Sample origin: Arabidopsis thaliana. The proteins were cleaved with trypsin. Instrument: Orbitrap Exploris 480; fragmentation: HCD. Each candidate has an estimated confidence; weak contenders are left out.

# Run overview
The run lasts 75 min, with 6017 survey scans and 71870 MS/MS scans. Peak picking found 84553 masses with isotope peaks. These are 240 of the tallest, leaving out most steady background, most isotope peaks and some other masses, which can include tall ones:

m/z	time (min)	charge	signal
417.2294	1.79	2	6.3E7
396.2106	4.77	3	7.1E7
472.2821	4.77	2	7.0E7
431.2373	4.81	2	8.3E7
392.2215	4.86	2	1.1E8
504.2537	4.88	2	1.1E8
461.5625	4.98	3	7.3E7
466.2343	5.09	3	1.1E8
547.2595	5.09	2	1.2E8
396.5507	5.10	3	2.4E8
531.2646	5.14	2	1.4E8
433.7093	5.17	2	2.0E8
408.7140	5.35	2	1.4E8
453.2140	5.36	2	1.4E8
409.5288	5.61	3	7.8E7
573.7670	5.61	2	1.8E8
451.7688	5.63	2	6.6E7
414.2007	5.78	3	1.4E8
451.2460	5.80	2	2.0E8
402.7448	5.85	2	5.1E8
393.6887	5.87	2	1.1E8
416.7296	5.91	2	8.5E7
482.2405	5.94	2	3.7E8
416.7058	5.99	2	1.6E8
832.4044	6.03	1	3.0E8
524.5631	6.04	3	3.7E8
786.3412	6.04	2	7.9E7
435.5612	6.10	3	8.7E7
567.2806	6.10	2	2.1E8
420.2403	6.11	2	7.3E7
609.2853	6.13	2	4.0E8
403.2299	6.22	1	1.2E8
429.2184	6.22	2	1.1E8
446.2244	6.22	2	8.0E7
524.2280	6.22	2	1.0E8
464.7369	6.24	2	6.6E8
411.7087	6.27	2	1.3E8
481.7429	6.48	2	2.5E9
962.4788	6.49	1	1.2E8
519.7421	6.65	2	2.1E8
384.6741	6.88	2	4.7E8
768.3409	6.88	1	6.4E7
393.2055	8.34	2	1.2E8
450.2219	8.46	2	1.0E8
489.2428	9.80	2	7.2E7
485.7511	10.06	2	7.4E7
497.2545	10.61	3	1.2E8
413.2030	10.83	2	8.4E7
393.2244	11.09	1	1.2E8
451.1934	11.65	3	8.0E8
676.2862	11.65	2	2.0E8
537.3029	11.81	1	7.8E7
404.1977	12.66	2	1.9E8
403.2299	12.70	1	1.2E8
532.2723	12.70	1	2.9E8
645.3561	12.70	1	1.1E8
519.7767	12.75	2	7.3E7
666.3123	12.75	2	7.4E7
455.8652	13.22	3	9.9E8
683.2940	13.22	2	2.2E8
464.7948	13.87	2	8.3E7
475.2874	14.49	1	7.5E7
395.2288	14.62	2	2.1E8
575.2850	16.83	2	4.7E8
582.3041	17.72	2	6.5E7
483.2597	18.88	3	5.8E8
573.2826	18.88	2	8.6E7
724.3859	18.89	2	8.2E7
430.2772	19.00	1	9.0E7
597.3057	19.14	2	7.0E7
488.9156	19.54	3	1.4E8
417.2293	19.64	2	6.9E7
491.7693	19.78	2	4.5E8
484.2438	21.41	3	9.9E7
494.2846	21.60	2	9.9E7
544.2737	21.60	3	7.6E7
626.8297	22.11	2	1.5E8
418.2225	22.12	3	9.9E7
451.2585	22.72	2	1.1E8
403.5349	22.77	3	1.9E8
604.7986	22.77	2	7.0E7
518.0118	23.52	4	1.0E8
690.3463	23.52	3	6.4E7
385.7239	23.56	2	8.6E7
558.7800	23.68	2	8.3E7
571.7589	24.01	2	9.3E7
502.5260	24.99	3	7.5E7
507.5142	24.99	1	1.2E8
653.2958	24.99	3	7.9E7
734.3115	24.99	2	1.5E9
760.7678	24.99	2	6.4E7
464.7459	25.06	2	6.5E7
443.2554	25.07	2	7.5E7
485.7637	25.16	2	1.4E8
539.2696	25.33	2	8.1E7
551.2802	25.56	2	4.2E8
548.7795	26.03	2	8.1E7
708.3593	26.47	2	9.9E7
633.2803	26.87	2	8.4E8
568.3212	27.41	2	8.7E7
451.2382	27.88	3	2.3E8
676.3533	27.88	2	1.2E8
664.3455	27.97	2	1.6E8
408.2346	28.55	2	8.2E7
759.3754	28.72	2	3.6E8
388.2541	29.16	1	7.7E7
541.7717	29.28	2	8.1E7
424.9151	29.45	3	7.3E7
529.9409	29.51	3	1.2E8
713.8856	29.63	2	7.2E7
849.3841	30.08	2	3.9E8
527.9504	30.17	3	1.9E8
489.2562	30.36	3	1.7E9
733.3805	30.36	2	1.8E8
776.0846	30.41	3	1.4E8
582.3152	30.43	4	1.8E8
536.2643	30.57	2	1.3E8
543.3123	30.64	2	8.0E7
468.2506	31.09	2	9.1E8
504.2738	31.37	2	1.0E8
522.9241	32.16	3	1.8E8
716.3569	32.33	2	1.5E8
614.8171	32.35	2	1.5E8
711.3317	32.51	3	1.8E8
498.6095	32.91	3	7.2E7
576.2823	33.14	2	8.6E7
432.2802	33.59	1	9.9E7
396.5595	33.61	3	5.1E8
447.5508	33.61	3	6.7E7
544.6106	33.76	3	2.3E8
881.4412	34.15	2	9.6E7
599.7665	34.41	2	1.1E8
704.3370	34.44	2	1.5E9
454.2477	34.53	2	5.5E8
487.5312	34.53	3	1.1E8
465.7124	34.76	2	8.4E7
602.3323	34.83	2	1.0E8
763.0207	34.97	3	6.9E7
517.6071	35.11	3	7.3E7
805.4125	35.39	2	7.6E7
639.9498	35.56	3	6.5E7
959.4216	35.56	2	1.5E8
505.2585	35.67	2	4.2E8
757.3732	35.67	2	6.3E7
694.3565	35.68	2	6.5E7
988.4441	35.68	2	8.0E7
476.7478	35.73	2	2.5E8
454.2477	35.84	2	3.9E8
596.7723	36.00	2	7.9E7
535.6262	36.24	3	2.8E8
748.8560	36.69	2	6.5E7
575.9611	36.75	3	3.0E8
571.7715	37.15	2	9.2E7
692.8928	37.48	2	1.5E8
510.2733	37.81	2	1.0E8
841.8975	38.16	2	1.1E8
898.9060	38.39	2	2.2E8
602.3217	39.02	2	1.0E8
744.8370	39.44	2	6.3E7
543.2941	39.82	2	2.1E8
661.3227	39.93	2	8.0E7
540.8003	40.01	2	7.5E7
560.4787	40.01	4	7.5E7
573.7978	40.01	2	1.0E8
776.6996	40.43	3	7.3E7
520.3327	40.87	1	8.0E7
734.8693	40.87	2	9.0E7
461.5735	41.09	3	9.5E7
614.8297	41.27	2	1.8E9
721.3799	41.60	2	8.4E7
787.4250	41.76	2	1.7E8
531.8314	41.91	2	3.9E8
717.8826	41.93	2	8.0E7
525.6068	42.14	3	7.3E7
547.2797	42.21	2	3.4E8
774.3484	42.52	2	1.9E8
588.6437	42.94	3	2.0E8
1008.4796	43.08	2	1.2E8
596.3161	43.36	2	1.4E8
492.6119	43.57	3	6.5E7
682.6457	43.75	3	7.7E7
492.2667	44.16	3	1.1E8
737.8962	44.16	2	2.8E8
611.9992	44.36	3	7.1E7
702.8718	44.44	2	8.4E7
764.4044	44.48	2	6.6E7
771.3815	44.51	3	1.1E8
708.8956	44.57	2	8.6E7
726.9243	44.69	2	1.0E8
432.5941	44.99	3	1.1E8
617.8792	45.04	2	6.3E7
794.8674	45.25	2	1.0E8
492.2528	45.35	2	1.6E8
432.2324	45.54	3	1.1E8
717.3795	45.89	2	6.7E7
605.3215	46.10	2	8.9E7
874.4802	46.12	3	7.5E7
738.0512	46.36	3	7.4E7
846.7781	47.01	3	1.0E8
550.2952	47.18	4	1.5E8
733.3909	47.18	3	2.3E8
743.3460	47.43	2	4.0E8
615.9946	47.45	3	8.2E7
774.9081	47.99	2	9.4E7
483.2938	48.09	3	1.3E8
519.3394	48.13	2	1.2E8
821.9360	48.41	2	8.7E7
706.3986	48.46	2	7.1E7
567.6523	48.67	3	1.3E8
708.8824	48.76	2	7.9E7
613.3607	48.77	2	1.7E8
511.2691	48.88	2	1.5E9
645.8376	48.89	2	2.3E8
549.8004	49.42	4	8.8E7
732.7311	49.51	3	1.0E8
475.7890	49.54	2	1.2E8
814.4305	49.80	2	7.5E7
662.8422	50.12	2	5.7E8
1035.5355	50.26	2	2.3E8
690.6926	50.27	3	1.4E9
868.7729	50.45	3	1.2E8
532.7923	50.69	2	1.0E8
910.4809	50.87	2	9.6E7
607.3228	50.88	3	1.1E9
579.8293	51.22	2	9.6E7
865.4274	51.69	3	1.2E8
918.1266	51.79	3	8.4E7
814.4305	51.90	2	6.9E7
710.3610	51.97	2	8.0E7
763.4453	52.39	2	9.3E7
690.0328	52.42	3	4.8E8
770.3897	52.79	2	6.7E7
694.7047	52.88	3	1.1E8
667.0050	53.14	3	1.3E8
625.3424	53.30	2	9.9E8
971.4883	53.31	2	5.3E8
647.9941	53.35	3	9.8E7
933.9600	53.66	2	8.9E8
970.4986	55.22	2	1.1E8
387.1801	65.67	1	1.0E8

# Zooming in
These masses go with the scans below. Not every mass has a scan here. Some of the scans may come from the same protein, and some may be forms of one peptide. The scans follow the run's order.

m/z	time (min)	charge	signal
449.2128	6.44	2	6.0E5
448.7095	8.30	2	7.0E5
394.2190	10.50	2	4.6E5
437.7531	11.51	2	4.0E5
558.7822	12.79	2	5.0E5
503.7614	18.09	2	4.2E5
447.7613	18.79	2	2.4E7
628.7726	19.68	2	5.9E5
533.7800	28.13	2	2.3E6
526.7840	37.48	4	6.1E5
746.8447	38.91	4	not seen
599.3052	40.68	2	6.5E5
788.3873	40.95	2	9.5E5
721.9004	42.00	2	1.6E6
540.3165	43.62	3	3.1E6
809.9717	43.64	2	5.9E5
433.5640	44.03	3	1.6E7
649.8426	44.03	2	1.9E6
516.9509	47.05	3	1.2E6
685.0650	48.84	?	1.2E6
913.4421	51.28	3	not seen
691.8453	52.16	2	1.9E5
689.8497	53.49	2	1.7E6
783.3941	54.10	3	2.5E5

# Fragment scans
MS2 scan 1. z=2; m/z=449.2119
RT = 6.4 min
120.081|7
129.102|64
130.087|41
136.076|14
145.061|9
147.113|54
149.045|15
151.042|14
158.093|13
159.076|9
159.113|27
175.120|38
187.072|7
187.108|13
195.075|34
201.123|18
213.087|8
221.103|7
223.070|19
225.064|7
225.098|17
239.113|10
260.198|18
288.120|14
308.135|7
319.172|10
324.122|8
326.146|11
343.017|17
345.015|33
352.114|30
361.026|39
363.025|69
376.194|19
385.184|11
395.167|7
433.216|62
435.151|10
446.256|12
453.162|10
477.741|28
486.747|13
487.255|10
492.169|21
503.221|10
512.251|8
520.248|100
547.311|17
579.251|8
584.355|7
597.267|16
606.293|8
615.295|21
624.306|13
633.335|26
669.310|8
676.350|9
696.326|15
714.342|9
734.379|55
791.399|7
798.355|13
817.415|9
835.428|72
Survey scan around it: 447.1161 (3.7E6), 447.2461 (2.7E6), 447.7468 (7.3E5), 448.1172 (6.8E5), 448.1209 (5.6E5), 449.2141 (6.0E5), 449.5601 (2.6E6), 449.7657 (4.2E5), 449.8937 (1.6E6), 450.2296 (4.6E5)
Best match: VEEYTEK
ID confidence: high, 90%
Competing matches: -
Protein: 4-hydroxy-tetrahydrodipicolinate synthase 1, chloroplastic (DHDPS1, Q9LZX6)
Identified fragments: y1 +K 147.11, y5 669.31, y6 +E 798.36, y1-H2O 129.10, y1-NH3 130.09, b4-H2O 503.22, a2 201.12, immonium Y 136.08

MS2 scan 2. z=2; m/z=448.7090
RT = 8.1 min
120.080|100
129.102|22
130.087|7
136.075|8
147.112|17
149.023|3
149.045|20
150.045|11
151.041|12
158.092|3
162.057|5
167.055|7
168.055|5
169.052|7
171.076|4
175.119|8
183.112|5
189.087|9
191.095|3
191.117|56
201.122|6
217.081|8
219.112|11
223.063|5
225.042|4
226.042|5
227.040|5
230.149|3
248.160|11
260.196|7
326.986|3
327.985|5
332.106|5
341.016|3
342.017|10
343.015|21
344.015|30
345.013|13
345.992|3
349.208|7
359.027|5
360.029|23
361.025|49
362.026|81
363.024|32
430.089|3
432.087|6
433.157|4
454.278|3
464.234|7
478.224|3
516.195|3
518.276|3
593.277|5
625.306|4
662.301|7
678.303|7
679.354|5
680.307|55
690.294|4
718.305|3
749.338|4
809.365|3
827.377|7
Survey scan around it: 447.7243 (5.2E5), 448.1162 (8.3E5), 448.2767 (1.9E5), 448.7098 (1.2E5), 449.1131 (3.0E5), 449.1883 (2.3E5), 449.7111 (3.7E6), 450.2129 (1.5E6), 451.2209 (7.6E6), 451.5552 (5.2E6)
Best match: FAAESESR
ID confidence: high, 95%
Competing matches: -
Protein: At1g32160/F3C3_6 (At1g32160, Q9FVR1)
Identified fragments: y1 +R 175.12, y4 +SES 478.22, y6 +AE 678.30, y7 +A 749.34, b2 +FA 219.11, y1-NH3 158.09, a2 191.12, internal ESES 433.16, immonium F 120.08

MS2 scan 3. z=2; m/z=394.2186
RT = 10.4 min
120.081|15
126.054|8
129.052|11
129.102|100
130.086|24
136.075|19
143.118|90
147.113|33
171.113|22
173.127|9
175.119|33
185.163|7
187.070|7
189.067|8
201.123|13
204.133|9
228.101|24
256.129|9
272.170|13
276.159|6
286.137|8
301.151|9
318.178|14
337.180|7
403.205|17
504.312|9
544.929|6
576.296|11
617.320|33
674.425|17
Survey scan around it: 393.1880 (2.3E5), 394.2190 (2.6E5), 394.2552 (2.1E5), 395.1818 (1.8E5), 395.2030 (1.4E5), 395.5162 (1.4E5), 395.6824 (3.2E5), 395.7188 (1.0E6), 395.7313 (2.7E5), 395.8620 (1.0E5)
Best match: AVDALNGK
ID confidence: very high, 98%
Competing matches: -
Protein: Polyadenylate-binding protein 8 (PAB8, Q9FXA2)
Identified fragments: y1 +K 147.11, y2 +G 204.13, y3 +N 318.18, y6 +DAL 617.32, b2 +AV 171.11, b3 +D 286.14, y1-H2O 129.10, y1-NH3 130.09, y3-NH3 301.15, a2 143.12, internal DA 187.07

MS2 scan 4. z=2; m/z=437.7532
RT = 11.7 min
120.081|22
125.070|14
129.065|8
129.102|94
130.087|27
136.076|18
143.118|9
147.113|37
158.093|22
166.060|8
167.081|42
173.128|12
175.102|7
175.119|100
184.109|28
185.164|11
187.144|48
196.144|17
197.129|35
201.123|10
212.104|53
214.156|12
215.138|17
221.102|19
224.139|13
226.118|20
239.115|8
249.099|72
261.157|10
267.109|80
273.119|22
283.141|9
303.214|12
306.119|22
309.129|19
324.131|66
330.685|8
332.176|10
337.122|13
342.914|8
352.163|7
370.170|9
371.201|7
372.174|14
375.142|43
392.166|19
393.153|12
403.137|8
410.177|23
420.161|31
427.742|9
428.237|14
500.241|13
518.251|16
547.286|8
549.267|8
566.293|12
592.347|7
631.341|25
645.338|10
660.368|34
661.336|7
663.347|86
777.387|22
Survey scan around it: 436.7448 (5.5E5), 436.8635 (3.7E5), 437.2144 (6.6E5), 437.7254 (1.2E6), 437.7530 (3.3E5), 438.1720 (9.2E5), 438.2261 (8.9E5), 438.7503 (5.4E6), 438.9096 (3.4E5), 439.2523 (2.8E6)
Best match: unassigned

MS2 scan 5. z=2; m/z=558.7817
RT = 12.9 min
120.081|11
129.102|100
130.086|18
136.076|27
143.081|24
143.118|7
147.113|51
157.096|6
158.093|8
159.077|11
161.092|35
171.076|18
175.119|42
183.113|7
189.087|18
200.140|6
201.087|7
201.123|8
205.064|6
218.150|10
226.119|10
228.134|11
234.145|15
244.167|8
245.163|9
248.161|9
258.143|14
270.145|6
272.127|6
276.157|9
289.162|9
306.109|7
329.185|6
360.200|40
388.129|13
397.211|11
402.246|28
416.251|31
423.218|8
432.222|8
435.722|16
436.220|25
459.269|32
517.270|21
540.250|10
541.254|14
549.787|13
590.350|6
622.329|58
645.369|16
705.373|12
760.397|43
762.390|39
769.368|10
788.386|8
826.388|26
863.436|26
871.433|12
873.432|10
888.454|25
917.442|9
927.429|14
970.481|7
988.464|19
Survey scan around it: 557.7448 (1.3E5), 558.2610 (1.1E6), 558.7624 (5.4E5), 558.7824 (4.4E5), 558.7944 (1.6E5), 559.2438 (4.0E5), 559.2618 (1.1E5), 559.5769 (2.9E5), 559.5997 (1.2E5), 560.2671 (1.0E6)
Best match: KAEVEYYSK
ID confidence: very high, 99%
Competing matches: -
Protein: Nodulin/glutamine synthase-like protein (NODGS, F4J9A0)
Identified fragments: y1 +K 147.11, y2 +S 234.15, y3 +Y 397.21, y6 +VEY 788.39, y7 +E 917.44, y8 +A 988.46, b2 +KA 200.14, b3 +E 329.19, y1-H2O 129.10, y1-NH3 130.09, y4-NH3²⁺ 272.13, b2-NH3 183.11, b5-H2O²⁺ 270.15, prec-H2O²⁺ 549.79, immonium Y 136.08

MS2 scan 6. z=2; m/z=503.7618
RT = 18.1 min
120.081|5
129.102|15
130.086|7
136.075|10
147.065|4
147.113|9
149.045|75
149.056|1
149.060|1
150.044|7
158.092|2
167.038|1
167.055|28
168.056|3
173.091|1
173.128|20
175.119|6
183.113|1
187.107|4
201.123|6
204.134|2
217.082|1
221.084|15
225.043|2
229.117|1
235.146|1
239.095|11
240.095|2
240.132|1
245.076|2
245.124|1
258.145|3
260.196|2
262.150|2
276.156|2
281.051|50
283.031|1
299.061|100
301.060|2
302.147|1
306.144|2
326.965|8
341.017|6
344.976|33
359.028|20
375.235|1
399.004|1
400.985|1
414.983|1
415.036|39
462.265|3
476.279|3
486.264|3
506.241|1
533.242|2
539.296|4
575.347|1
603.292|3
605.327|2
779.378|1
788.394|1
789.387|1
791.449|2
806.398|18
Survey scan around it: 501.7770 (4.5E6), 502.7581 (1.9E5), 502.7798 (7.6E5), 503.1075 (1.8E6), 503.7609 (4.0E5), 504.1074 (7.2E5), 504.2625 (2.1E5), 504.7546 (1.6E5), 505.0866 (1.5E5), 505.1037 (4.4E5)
Best match: SISNETLSR
ID confidence: high, 90%
Competing matches: -
Protein: 65-kDa microtubule-associated protein 1 (MAP65-1, Q9FLP0)
Identified fragments: y1 +R 175.12, y2 +S 262.15, y3 +L 375.24, y4 +T 476.28, y5 +E 605.33, y7 +SN 806.40, b2 +SI 201.12, y1-NH3 158.09, y2-NH3 245.12, y7-H2O 788.39, b2-H2O 183.11, a2 173.13

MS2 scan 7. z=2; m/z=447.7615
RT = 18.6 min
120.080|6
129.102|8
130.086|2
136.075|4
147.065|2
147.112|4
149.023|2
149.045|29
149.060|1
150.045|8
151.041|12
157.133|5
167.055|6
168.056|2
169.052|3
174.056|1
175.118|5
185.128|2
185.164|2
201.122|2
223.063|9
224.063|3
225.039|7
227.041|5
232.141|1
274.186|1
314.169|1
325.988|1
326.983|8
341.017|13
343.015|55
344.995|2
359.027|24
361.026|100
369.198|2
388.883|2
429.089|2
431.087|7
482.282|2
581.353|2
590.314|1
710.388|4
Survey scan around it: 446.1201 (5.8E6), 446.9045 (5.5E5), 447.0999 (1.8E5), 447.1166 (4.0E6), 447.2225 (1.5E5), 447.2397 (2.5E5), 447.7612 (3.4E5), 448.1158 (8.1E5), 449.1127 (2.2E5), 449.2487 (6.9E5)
Best match: ALEVIHGR
ID confidence: high, 90%
Competing matches: -
Protein: Chlorophyll a-b binding protein 3, chloroplastic (LHCB3, Q9S7M0)
Identified fragments: y1 +R 175.12, y2 +G 232.14, y3 +H 369.20, y4 +I 482.28, y5 +V 581.35, y6 +E 710.39, b2 +AL 185.13, b3 +E 314.17, a2 157.13

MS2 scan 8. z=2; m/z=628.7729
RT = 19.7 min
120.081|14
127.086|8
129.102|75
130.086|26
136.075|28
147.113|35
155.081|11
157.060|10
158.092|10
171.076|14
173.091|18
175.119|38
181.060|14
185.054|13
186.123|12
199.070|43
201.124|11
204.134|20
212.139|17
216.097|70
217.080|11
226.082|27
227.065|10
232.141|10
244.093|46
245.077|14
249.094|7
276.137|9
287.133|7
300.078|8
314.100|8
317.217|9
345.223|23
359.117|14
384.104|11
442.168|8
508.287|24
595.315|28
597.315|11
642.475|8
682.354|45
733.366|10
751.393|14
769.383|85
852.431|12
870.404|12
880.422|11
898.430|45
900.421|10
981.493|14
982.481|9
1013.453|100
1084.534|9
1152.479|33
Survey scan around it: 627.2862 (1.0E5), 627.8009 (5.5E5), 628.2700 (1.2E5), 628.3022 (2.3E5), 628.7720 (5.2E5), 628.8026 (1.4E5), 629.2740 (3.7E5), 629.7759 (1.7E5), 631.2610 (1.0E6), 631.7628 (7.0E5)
Best match: NEDESSSYGLR
ID confidence: very high, 99%
Competing matches: -
Protein: At1g32160/F3C3_6 (At1g32160, Q9FVR1)
Identified fragments: y1 +R 175.12, y3 +GL 345.22, y4 +Y 508.29, y5 +S 595.32, y6 +S 682.35, y7 +S 769.38, y8 +E 898.43, y9 +D 1013.45, b2 +NE 244.09, b3 +D 359.12, y1-NH3 158.09, y8-H2O 880.42, b2-H2O 226.08, b2-NH3 227.07, a2 216.10, internal ES-H2O 199.07, internal ES 217.08, internal ED 245.08, immonium Y 136.08

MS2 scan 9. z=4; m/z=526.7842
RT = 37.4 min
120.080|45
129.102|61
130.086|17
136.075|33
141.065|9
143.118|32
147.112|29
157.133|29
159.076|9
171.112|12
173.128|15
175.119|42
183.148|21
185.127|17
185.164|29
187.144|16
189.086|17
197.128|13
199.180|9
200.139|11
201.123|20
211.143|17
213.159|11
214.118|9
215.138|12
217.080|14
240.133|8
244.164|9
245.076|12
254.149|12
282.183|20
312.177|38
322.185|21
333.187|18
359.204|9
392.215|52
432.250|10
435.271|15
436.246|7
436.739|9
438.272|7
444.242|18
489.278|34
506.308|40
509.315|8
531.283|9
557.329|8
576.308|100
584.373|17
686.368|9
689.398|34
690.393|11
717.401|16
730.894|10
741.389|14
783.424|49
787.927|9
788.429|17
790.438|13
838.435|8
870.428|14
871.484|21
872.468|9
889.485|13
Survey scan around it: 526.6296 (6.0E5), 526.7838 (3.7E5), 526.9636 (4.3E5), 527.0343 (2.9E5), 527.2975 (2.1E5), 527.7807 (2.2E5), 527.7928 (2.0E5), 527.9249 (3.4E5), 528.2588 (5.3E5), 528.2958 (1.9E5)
Best match: unassigned

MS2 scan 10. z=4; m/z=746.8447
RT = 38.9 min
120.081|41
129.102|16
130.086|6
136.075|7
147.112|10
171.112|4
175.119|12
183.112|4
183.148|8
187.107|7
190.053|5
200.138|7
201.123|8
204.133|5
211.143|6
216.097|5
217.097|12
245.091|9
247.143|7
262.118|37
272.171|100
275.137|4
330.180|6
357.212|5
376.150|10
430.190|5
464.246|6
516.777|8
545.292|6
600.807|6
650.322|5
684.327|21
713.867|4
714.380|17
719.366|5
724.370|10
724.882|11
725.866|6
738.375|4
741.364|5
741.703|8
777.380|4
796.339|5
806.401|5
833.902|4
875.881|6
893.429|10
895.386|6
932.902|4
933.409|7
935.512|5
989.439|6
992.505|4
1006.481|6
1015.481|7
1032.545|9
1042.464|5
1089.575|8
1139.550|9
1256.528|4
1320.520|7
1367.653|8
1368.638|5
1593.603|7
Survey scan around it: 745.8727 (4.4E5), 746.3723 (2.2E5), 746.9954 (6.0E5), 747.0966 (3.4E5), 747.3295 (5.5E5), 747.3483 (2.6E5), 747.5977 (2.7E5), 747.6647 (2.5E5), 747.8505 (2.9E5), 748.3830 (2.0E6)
Best match: DVNTM[Oxidation]PGPTQNM[Oxidation]LSVPYDVSSGGGVHHR
ID confidence: high, 90%
Competing matches: -
Protein: Polyadenylate-binding protein 8 (PAB8, Q9FXA2)
Identified fragments: y1 +R 175.12, y7 719.37, y8 +S 806.40, y9 +S 893.43, y10 +V 992.51, y13 +PYD 1367.65, y13²⁺ 684.33, y15²⁺ +SV 777.38, y16²⁺ +L 833.90, b4 430.19, a2 187.11, immonium Y 136.08

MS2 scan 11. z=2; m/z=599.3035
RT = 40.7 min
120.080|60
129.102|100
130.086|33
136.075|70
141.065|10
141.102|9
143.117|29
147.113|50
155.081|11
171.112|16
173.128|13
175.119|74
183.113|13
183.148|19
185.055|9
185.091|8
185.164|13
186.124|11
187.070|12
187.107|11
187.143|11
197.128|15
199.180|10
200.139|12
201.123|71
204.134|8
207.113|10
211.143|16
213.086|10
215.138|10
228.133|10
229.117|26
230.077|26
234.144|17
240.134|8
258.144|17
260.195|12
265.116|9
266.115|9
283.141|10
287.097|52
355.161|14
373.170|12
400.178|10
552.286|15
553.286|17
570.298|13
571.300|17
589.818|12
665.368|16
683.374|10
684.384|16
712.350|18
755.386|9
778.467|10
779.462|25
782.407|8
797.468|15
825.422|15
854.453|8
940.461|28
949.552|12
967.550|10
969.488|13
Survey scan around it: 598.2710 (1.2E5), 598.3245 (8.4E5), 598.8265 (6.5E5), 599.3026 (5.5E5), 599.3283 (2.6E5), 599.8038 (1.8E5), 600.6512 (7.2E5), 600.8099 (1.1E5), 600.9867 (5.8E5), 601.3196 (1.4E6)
Best match: SGLDIDTYVSK
ID confidence: very high, 99%
Competing matches: -
Protein: Nodulin/glutamine synthase-like protein (NODGS, F4J9A0)
Identified fragments: y1 +K 147.11, y2 +S 234.14, y6 712.35, y8 +DI 940.46, b3 +SGL 258.14, b4 +D 373.17, y1-H2O 129.10, y1-NH3 130.09, b3-H2O 240.13, b4-H2O 355.16, immonium Y 136.08

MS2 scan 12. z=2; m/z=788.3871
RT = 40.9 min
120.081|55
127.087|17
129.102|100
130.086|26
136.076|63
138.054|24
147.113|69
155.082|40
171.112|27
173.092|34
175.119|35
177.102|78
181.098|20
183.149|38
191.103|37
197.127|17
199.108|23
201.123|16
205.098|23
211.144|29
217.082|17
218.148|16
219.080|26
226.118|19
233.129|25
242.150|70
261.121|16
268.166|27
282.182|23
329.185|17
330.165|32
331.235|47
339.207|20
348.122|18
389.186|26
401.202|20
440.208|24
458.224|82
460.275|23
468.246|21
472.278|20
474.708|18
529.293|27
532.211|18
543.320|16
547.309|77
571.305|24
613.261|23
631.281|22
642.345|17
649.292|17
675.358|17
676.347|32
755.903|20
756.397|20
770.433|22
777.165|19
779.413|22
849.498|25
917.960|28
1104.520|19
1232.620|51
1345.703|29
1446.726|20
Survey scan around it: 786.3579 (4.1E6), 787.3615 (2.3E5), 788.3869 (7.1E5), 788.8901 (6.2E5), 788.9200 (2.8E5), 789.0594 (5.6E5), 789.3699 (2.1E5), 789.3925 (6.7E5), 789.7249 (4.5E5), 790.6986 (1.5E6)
Best match: AM[Oxidation]ETTVANNVGPLATA
ID confidence: high, 90%
Competing matches: -
Protein: 1-aminocyclopropane-1-carboxylate oxidase 4 (ACO4, Q06588)
Identified fragments: y2 +TA 191.10, y5 +PLA 472.28, y6 +G 529.29, b2 +AM[Oxidation] 219.08, b3 +E 348.12, b6 +TTV 649.29, y2-H2O 173.09, b2-CH4SO 155.08, b5-H2O 532.21, b6-H2O 631.28

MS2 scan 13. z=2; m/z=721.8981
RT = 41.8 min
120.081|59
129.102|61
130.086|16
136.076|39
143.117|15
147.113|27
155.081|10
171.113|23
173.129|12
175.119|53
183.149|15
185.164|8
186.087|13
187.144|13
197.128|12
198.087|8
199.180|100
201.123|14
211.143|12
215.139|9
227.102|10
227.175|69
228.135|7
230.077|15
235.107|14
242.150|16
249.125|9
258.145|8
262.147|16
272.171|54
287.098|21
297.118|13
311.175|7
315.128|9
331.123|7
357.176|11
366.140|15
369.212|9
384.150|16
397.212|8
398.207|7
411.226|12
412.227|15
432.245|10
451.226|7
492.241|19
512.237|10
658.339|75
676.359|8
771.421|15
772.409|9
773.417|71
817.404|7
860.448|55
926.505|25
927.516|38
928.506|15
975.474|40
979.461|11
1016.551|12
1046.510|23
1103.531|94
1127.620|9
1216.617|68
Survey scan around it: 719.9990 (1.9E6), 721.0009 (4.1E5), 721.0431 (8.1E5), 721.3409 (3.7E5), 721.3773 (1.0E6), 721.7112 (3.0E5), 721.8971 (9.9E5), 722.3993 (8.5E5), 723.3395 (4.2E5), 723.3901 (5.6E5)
Best match: LILGADSPAITESR
ID confidence: very high, 99%
Competing matches: -
Protein: Aspartate aminotransferase, cytoplasmic isozyme 1 (ASP2, P46645)
Identified fragments: y1 +R 175.12, y4 +TES 492.24, y6 +AI 676.36, y7 +P 773.42, y8 +S 860.45, y9 +D 975.47, y10 +A 1046.51, y11 +G 1103.53, y12 +L 1216.62, b2 +LI 227.18, a2 199.18, internal LG-CO 143.12, internal LG 171.11, internal IT-CO 187.14, internal IT-H2O 197.13, internal IT 215.14, internal LGA 242.15, internal GADS 331.12, internal LGAD 357.18, internal SPAI 369.21
Probable co-eluting peptide: EGQSIGVIPEGIDK/2 at m/z 721.38, with y1 147.11, b3 315.13, y4 432.25, y6 658.34, y7 771.42, y9 927.52

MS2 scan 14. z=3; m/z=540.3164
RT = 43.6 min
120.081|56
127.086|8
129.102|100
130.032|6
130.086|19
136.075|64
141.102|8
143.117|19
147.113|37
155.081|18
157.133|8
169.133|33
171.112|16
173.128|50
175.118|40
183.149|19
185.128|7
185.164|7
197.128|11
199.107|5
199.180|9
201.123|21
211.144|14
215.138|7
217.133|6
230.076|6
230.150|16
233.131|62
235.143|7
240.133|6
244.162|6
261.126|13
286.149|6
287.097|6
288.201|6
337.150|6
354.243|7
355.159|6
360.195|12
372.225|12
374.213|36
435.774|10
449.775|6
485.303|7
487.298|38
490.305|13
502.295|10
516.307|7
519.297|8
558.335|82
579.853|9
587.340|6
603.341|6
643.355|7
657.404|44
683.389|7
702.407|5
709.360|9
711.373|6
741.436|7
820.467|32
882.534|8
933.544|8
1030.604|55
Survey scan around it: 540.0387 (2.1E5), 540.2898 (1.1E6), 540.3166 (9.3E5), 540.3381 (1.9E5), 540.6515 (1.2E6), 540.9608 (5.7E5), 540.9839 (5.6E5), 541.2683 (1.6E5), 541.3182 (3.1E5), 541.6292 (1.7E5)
Best match: M[Oxidation]IVTKPLYVALAQR
ID confidence: very high, 99%
Competing matches: -
Protein: Polyadenylate-binding protein 8 (PAB8, Q9FXA2)
Identified fragments: y1 +R 175.12, y3 +AQ 374.21, y4 +L 487.30, y5 +A 558.34, y6 +V 657.40, y7 +Y 820.47, y8 +L 933.54, y9 +P 1030.60, y10²⁺ +K 579.85, b2 +M[Oxidation]I 261.13, b3 +V 360.20, y2-NH3 286.15, b2-CH4SO 197.13, a2 233.13, internal VA-CO 143.12, internal AL-CO 157.13, internal VA 171.11, internal VT-CO 173.13, internal PL-CO 183.15, internal AL 185.13, internal VT 201.12, internal PL 211.14, internal TK 230.15, immonium Y 136.08

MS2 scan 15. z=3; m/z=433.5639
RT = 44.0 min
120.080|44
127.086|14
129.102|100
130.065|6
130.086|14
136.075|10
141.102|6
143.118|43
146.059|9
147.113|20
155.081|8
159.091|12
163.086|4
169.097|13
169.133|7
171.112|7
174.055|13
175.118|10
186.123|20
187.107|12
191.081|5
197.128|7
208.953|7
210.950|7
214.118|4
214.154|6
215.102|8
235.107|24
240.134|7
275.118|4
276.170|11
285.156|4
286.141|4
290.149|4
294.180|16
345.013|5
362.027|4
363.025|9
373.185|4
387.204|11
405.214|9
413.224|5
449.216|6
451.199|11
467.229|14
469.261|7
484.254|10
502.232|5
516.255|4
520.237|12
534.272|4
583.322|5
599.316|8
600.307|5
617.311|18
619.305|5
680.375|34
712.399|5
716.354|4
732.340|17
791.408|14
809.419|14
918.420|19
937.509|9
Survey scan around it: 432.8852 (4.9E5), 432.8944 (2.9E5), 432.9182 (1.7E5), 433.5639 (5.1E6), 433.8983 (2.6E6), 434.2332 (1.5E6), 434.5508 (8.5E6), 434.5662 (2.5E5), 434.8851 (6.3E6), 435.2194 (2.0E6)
Best match: VDFKEPVW[Trp->Kynurenin]FK
ID confidence: high, 90%
Competing matches: -
Protein: Chlorophyll a-b binding protein 3, chloroplastic (LHCB3, Q9S7M0)
Identified fragments: y1 +K 147.11, y2 +F 294.18, y3 +W[Trp->Kynurenin] 484.25, y4 +V 583.32, y5 +P 680.38, y6 +E 809.42, y6²⁺ 405.21, y7 +K 937.51, y7²⁺ 469.26, y9²⁺ +DF 600.31, b2 +VD 215.10, b5 +FKE 619.31, b6 +P 716.35, y1-H2O 129.10, y1-NH3 130.09, y2-H2O 276.17, y3-NH3 467.23, y6-H2O 791.41, a2 187.11, internal PVW[Trp->Kynurenin] 387.20, internal DFKE 520.24, internal PVW[Trp->Kynurenin]F 534.27, immonium F 120.08, immonium W 159.09

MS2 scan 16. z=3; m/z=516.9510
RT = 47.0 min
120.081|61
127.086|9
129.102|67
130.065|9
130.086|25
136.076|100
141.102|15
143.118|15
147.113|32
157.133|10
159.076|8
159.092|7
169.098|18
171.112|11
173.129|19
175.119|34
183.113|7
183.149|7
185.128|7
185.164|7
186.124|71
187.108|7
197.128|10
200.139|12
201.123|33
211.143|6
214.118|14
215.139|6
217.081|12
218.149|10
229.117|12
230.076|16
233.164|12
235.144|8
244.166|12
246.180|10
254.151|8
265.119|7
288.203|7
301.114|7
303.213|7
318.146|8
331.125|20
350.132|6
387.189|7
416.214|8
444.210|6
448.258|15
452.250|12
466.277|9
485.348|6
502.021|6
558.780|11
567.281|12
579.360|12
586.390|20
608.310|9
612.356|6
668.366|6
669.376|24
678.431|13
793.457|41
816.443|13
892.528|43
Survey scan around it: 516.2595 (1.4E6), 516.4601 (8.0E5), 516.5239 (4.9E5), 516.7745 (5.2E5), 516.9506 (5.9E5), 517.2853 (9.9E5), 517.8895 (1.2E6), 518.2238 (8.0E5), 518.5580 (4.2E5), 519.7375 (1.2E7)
Best match: NVTDNIVDVIYKR
ID confidence: very high, 99%
Competing matches: -
Protein: Pyrophosphate--fructose 6-phosphate 1-phosphotransferase subunit beta 2 (PFP-BETA2, F4JGR5)
Identified fragments: y1 +R 175.12, y2 +K 303.21, y3 +Y 466.28, y4 +I 579.36, y5 +V 678.43, y6 +D 793.46, y7 +V 892.53, y11²⁺ 668.37, b2 +NV 214.12, a2 186.12, internal TDN 331.13, internal TDNI 444.21, immonium Y 136.08

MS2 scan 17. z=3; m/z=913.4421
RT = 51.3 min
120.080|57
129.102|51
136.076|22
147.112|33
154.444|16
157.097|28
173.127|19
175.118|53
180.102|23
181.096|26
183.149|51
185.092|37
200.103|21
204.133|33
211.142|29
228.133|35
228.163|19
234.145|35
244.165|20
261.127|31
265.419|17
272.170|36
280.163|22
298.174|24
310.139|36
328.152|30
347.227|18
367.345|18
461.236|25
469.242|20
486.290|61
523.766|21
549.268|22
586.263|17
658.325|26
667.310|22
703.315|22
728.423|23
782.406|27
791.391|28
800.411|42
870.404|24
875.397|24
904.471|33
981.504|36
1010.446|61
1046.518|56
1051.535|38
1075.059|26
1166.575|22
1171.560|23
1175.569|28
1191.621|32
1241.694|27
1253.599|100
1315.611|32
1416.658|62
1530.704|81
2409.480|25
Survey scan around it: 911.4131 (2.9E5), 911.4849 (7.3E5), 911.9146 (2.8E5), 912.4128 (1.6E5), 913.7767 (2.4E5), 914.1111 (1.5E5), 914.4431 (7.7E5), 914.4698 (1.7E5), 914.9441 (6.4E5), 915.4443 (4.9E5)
Best match: IM[Oxidation]SLIDSGNVEPTELLADM[Oxidation]DSQISK
ID confidence: high, 90%
Competing matches: -
Protein: 65-kDa microtubule-associated protein 1 (MAP65-1, Q9FLP0)
Identified fragments: y1 +K 147.11, y2 +S 234.15, y3 +I 347.23, y9 1010.45, b2 +IM[Oxidation] 261.13, b10 1046.52, b11 +E 1175.57, y1-H2O 129.10

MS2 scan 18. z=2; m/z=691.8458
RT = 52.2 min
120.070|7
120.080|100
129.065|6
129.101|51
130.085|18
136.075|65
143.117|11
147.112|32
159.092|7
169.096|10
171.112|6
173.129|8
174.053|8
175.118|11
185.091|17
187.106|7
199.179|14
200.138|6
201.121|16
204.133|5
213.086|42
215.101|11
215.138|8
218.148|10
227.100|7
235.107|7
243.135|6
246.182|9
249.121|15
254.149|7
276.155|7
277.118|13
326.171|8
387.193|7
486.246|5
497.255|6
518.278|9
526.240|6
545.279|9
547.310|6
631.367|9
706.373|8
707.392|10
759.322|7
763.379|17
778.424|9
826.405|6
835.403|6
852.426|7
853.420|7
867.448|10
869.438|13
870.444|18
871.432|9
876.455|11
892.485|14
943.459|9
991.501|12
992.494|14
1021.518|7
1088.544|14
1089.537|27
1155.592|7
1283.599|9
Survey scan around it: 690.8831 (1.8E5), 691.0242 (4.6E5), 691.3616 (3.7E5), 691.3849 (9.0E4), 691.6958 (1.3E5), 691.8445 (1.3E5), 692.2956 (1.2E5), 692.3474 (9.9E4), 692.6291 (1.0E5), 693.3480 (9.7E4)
Best match: VDFENFLLEEK
ID confidence: very high, 99%
Competing matches: -
Protein: Starch synthase 3, chloroplastic/amyloplastic (SS3, F4IAG2)
Identified fragments: y1 +K 147.11, y2 +E 276.16, y4 +LE 518.28, y5 +L 631.37, y6 +F 778.42, y7 +N 892.49, y8 +E 1021.52, y10 +DF 1283.60, b2 +VD 215.10, y1-H2O 129.10, y1-NH3 130.09, y3-H2O 387.19, b9-H2O 1089.54, a2 187.11, immonium F 120.08
Probable co-eluting peptide: KFETLSYLPDLTDSELAK/3 at m/z 690.69, with y2 218.15, y5 547.31, b6 706.37, y7 763.38, b7 869.44, y10 1088.54

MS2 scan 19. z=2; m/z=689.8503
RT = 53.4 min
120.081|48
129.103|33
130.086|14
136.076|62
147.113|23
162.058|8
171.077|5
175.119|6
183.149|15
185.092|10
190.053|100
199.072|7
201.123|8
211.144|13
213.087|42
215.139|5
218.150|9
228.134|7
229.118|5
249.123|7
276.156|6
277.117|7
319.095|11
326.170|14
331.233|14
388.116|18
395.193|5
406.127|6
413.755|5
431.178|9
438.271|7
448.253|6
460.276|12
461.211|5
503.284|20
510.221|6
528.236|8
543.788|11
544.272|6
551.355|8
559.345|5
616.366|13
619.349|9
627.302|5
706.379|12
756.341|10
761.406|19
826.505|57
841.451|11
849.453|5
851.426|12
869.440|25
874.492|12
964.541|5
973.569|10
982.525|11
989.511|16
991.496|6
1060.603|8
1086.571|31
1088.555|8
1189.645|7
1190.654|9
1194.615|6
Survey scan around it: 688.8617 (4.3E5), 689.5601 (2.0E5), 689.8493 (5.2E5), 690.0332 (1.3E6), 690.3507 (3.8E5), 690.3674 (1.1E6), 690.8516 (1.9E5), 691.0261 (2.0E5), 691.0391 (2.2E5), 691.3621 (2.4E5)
Best match: [Acetyl]-M[Oxidation]ESFPIINLEK
ID confidence: very high, 99%
Competing matches: -
Protein: 1-aminocyclopropane-1-carboxylate oxidase 4 (ACO4, Q06588)
Identified fragments: y1 +K 147.11, y2 +E 276.16, y4 +NL 503.28, y5 +I 616.37, y7 +PI 826.51, y7²⁺ 413.76, y8 +F 973.57, y9 +S 1060.60, y10 +E 1189.65, b1 +[Acetyl]-M[Oxidation] 190.05, b2 +E 319.10, b3 +S 406.13, y1-H2O 129.10, y1-NH3 130.09, b3-H2O 388.12, a1 162.06, internal PIIN 438.27, internal PIINL 551.36, immonium F 120.08, y10 iso1 1190.65
Probable co-eluting peptide: KFETLSYLPDLSDVELAK/3 at m/z 690.03, with y2 218.15, y3 331.23, y4 460.28, y5 559.35, b6 706.38, y7 761.41, b7 869.44, y8 874.49, b8 982.53, y9 989.51, y10 1086.57

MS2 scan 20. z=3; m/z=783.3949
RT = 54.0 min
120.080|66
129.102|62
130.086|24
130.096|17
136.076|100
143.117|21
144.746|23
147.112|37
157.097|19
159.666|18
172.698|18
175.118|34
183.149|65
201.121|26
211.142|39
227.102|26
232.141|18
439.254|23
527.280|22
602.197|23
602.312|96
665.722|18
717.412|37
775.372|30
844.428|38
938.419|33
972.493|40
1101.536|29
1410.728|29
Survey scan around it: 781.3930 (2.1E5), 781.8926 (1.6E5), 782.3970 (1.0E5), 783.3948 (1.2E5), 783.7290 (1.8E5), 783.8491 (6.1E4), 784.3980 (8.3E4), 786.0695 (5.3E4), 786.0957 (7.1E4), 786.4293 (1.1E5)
Best match: TM[Oxidation]LGENLYPLVEQLEPESAAK
ID confidence: high, 90%
Competing matches: -
Protein: Polyadenylate-binding protein 8 (PAB8, Q9FXA2)
Identified fragments: y1 +K 147.11, y6 602.31, y8 +LE 844.43, y9 +Q 972.49, y10 +E 1101.54, y13 +PLV 1410.73, b7 775.37, b8 +Y 938.42, y1-H2O 129.10, y1-NH3 130.09, y2-NH3 201.12, internal PL-CO 183.15, internal PL 211.14, internal EP 227.10, internal PLVE 439.25, immonium Y 136.08

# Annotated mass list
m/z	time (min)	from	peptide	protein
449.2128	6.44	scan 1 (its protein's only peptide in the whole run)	VEEYTEK	DHDPS1 (rests on one peptide)
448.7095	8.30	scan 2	FAAESESR	At1g32160/F3C3_6 (Q9FVR1)
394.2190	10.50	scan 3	AVDALNGK	PAB8
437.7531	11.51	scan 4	no label	-
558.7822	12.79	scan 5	KAEVEYYSK	NODGS
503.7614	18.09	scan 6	SISNETLSR	MAP65-1
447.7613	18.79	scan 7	ALEVIHGR	LHCB3
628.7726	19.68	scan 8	NEDESSSYGLR	At1g32160/F3C3_6 (Q9FVR1)
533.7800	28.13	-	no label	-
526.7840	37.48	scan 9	no label	-
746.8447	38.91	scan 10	DVNTM[Oxidation]PGPTQNM[Oxidation]LSVPYDVSSGGGVHHR	PAB8
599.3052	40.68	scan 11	SGLDIDTYVSK	NODGS
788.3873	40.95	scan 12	AM[Oxidation]ETTVANNVGPLATA	ACO4
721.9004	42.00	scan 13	LILGADSPAITESR	ASP2
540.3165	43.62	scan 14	M[Oxidation]IVTKPLYVALAQR	PAB8
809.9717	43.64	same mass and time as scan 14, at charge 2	M[Oxidation]IVTKPLYVALAQR	PAB8
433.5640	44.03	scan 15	VDFKEPVW[Trp->Kynurenin]FK	LHCB3
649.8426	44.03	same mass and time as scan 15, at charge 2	VDFKEPVW[Trp->Kynurenin]FK	LHCB3
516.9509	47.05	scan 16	NVTDNIVDVIYKR	PFP-BETA2
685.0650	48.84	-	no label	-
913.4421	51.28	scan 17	IM[Oxidation]SLIDSGNVEPTELLADM[Oxidation]DSQISK	MAP65-1
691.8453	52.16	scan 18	VDFENFLLEEK	SS3
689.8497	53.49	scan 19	[Acetyl]-M[Oxidation]ESFPIINLEK	ACO4
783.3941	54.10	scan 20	TM[Oxidation]LGENLYPLVEQLEPESAAK	PAB8

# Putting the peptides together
- Scans 2 and 8: 2 peptides of At1g32160/F3C3_6 (At1g32160, Q9FVR1). These scans cover residues 113-120 and 304-314 of its 406 residues.
- Scans 3, 10, 14 and 20: 4 peptides of Polyadenylate-binding protein 8 (PAB8, Q9FXA2). These scans cover residues 280-287, 391-404, 537-564 and 591-611 of its 671 residues.
- Scans 5 and 11: 2 peptides of Nodulin/glutamine synthase-like protein (NODGS, F4J9A0). These scans cover residues 187-197 and 832-840 of its 852 residues.
- Scans 6 and 17: 2 peptides of 65-kDa microtubule-associated protein 1 (MAP65-1, Q9FLP0). These scans cover residues 220-228 and 345-369 of its 587 residues.
- Scans 7 and 15: 2 peptides of Chlorophyll a-b binding protein 3, chloroplastic (LHCB3, Q9S7M0). These scans cover residues 94-101 and 122-131 of its 265 residues.
- Scans 12 and 19: 2 peptides of 1-aminocyclopropane-1-carboxylate oxidase 4 (ACO4, Q06588). These scans cover residues 1-11 and 308-323 of its 323 residues.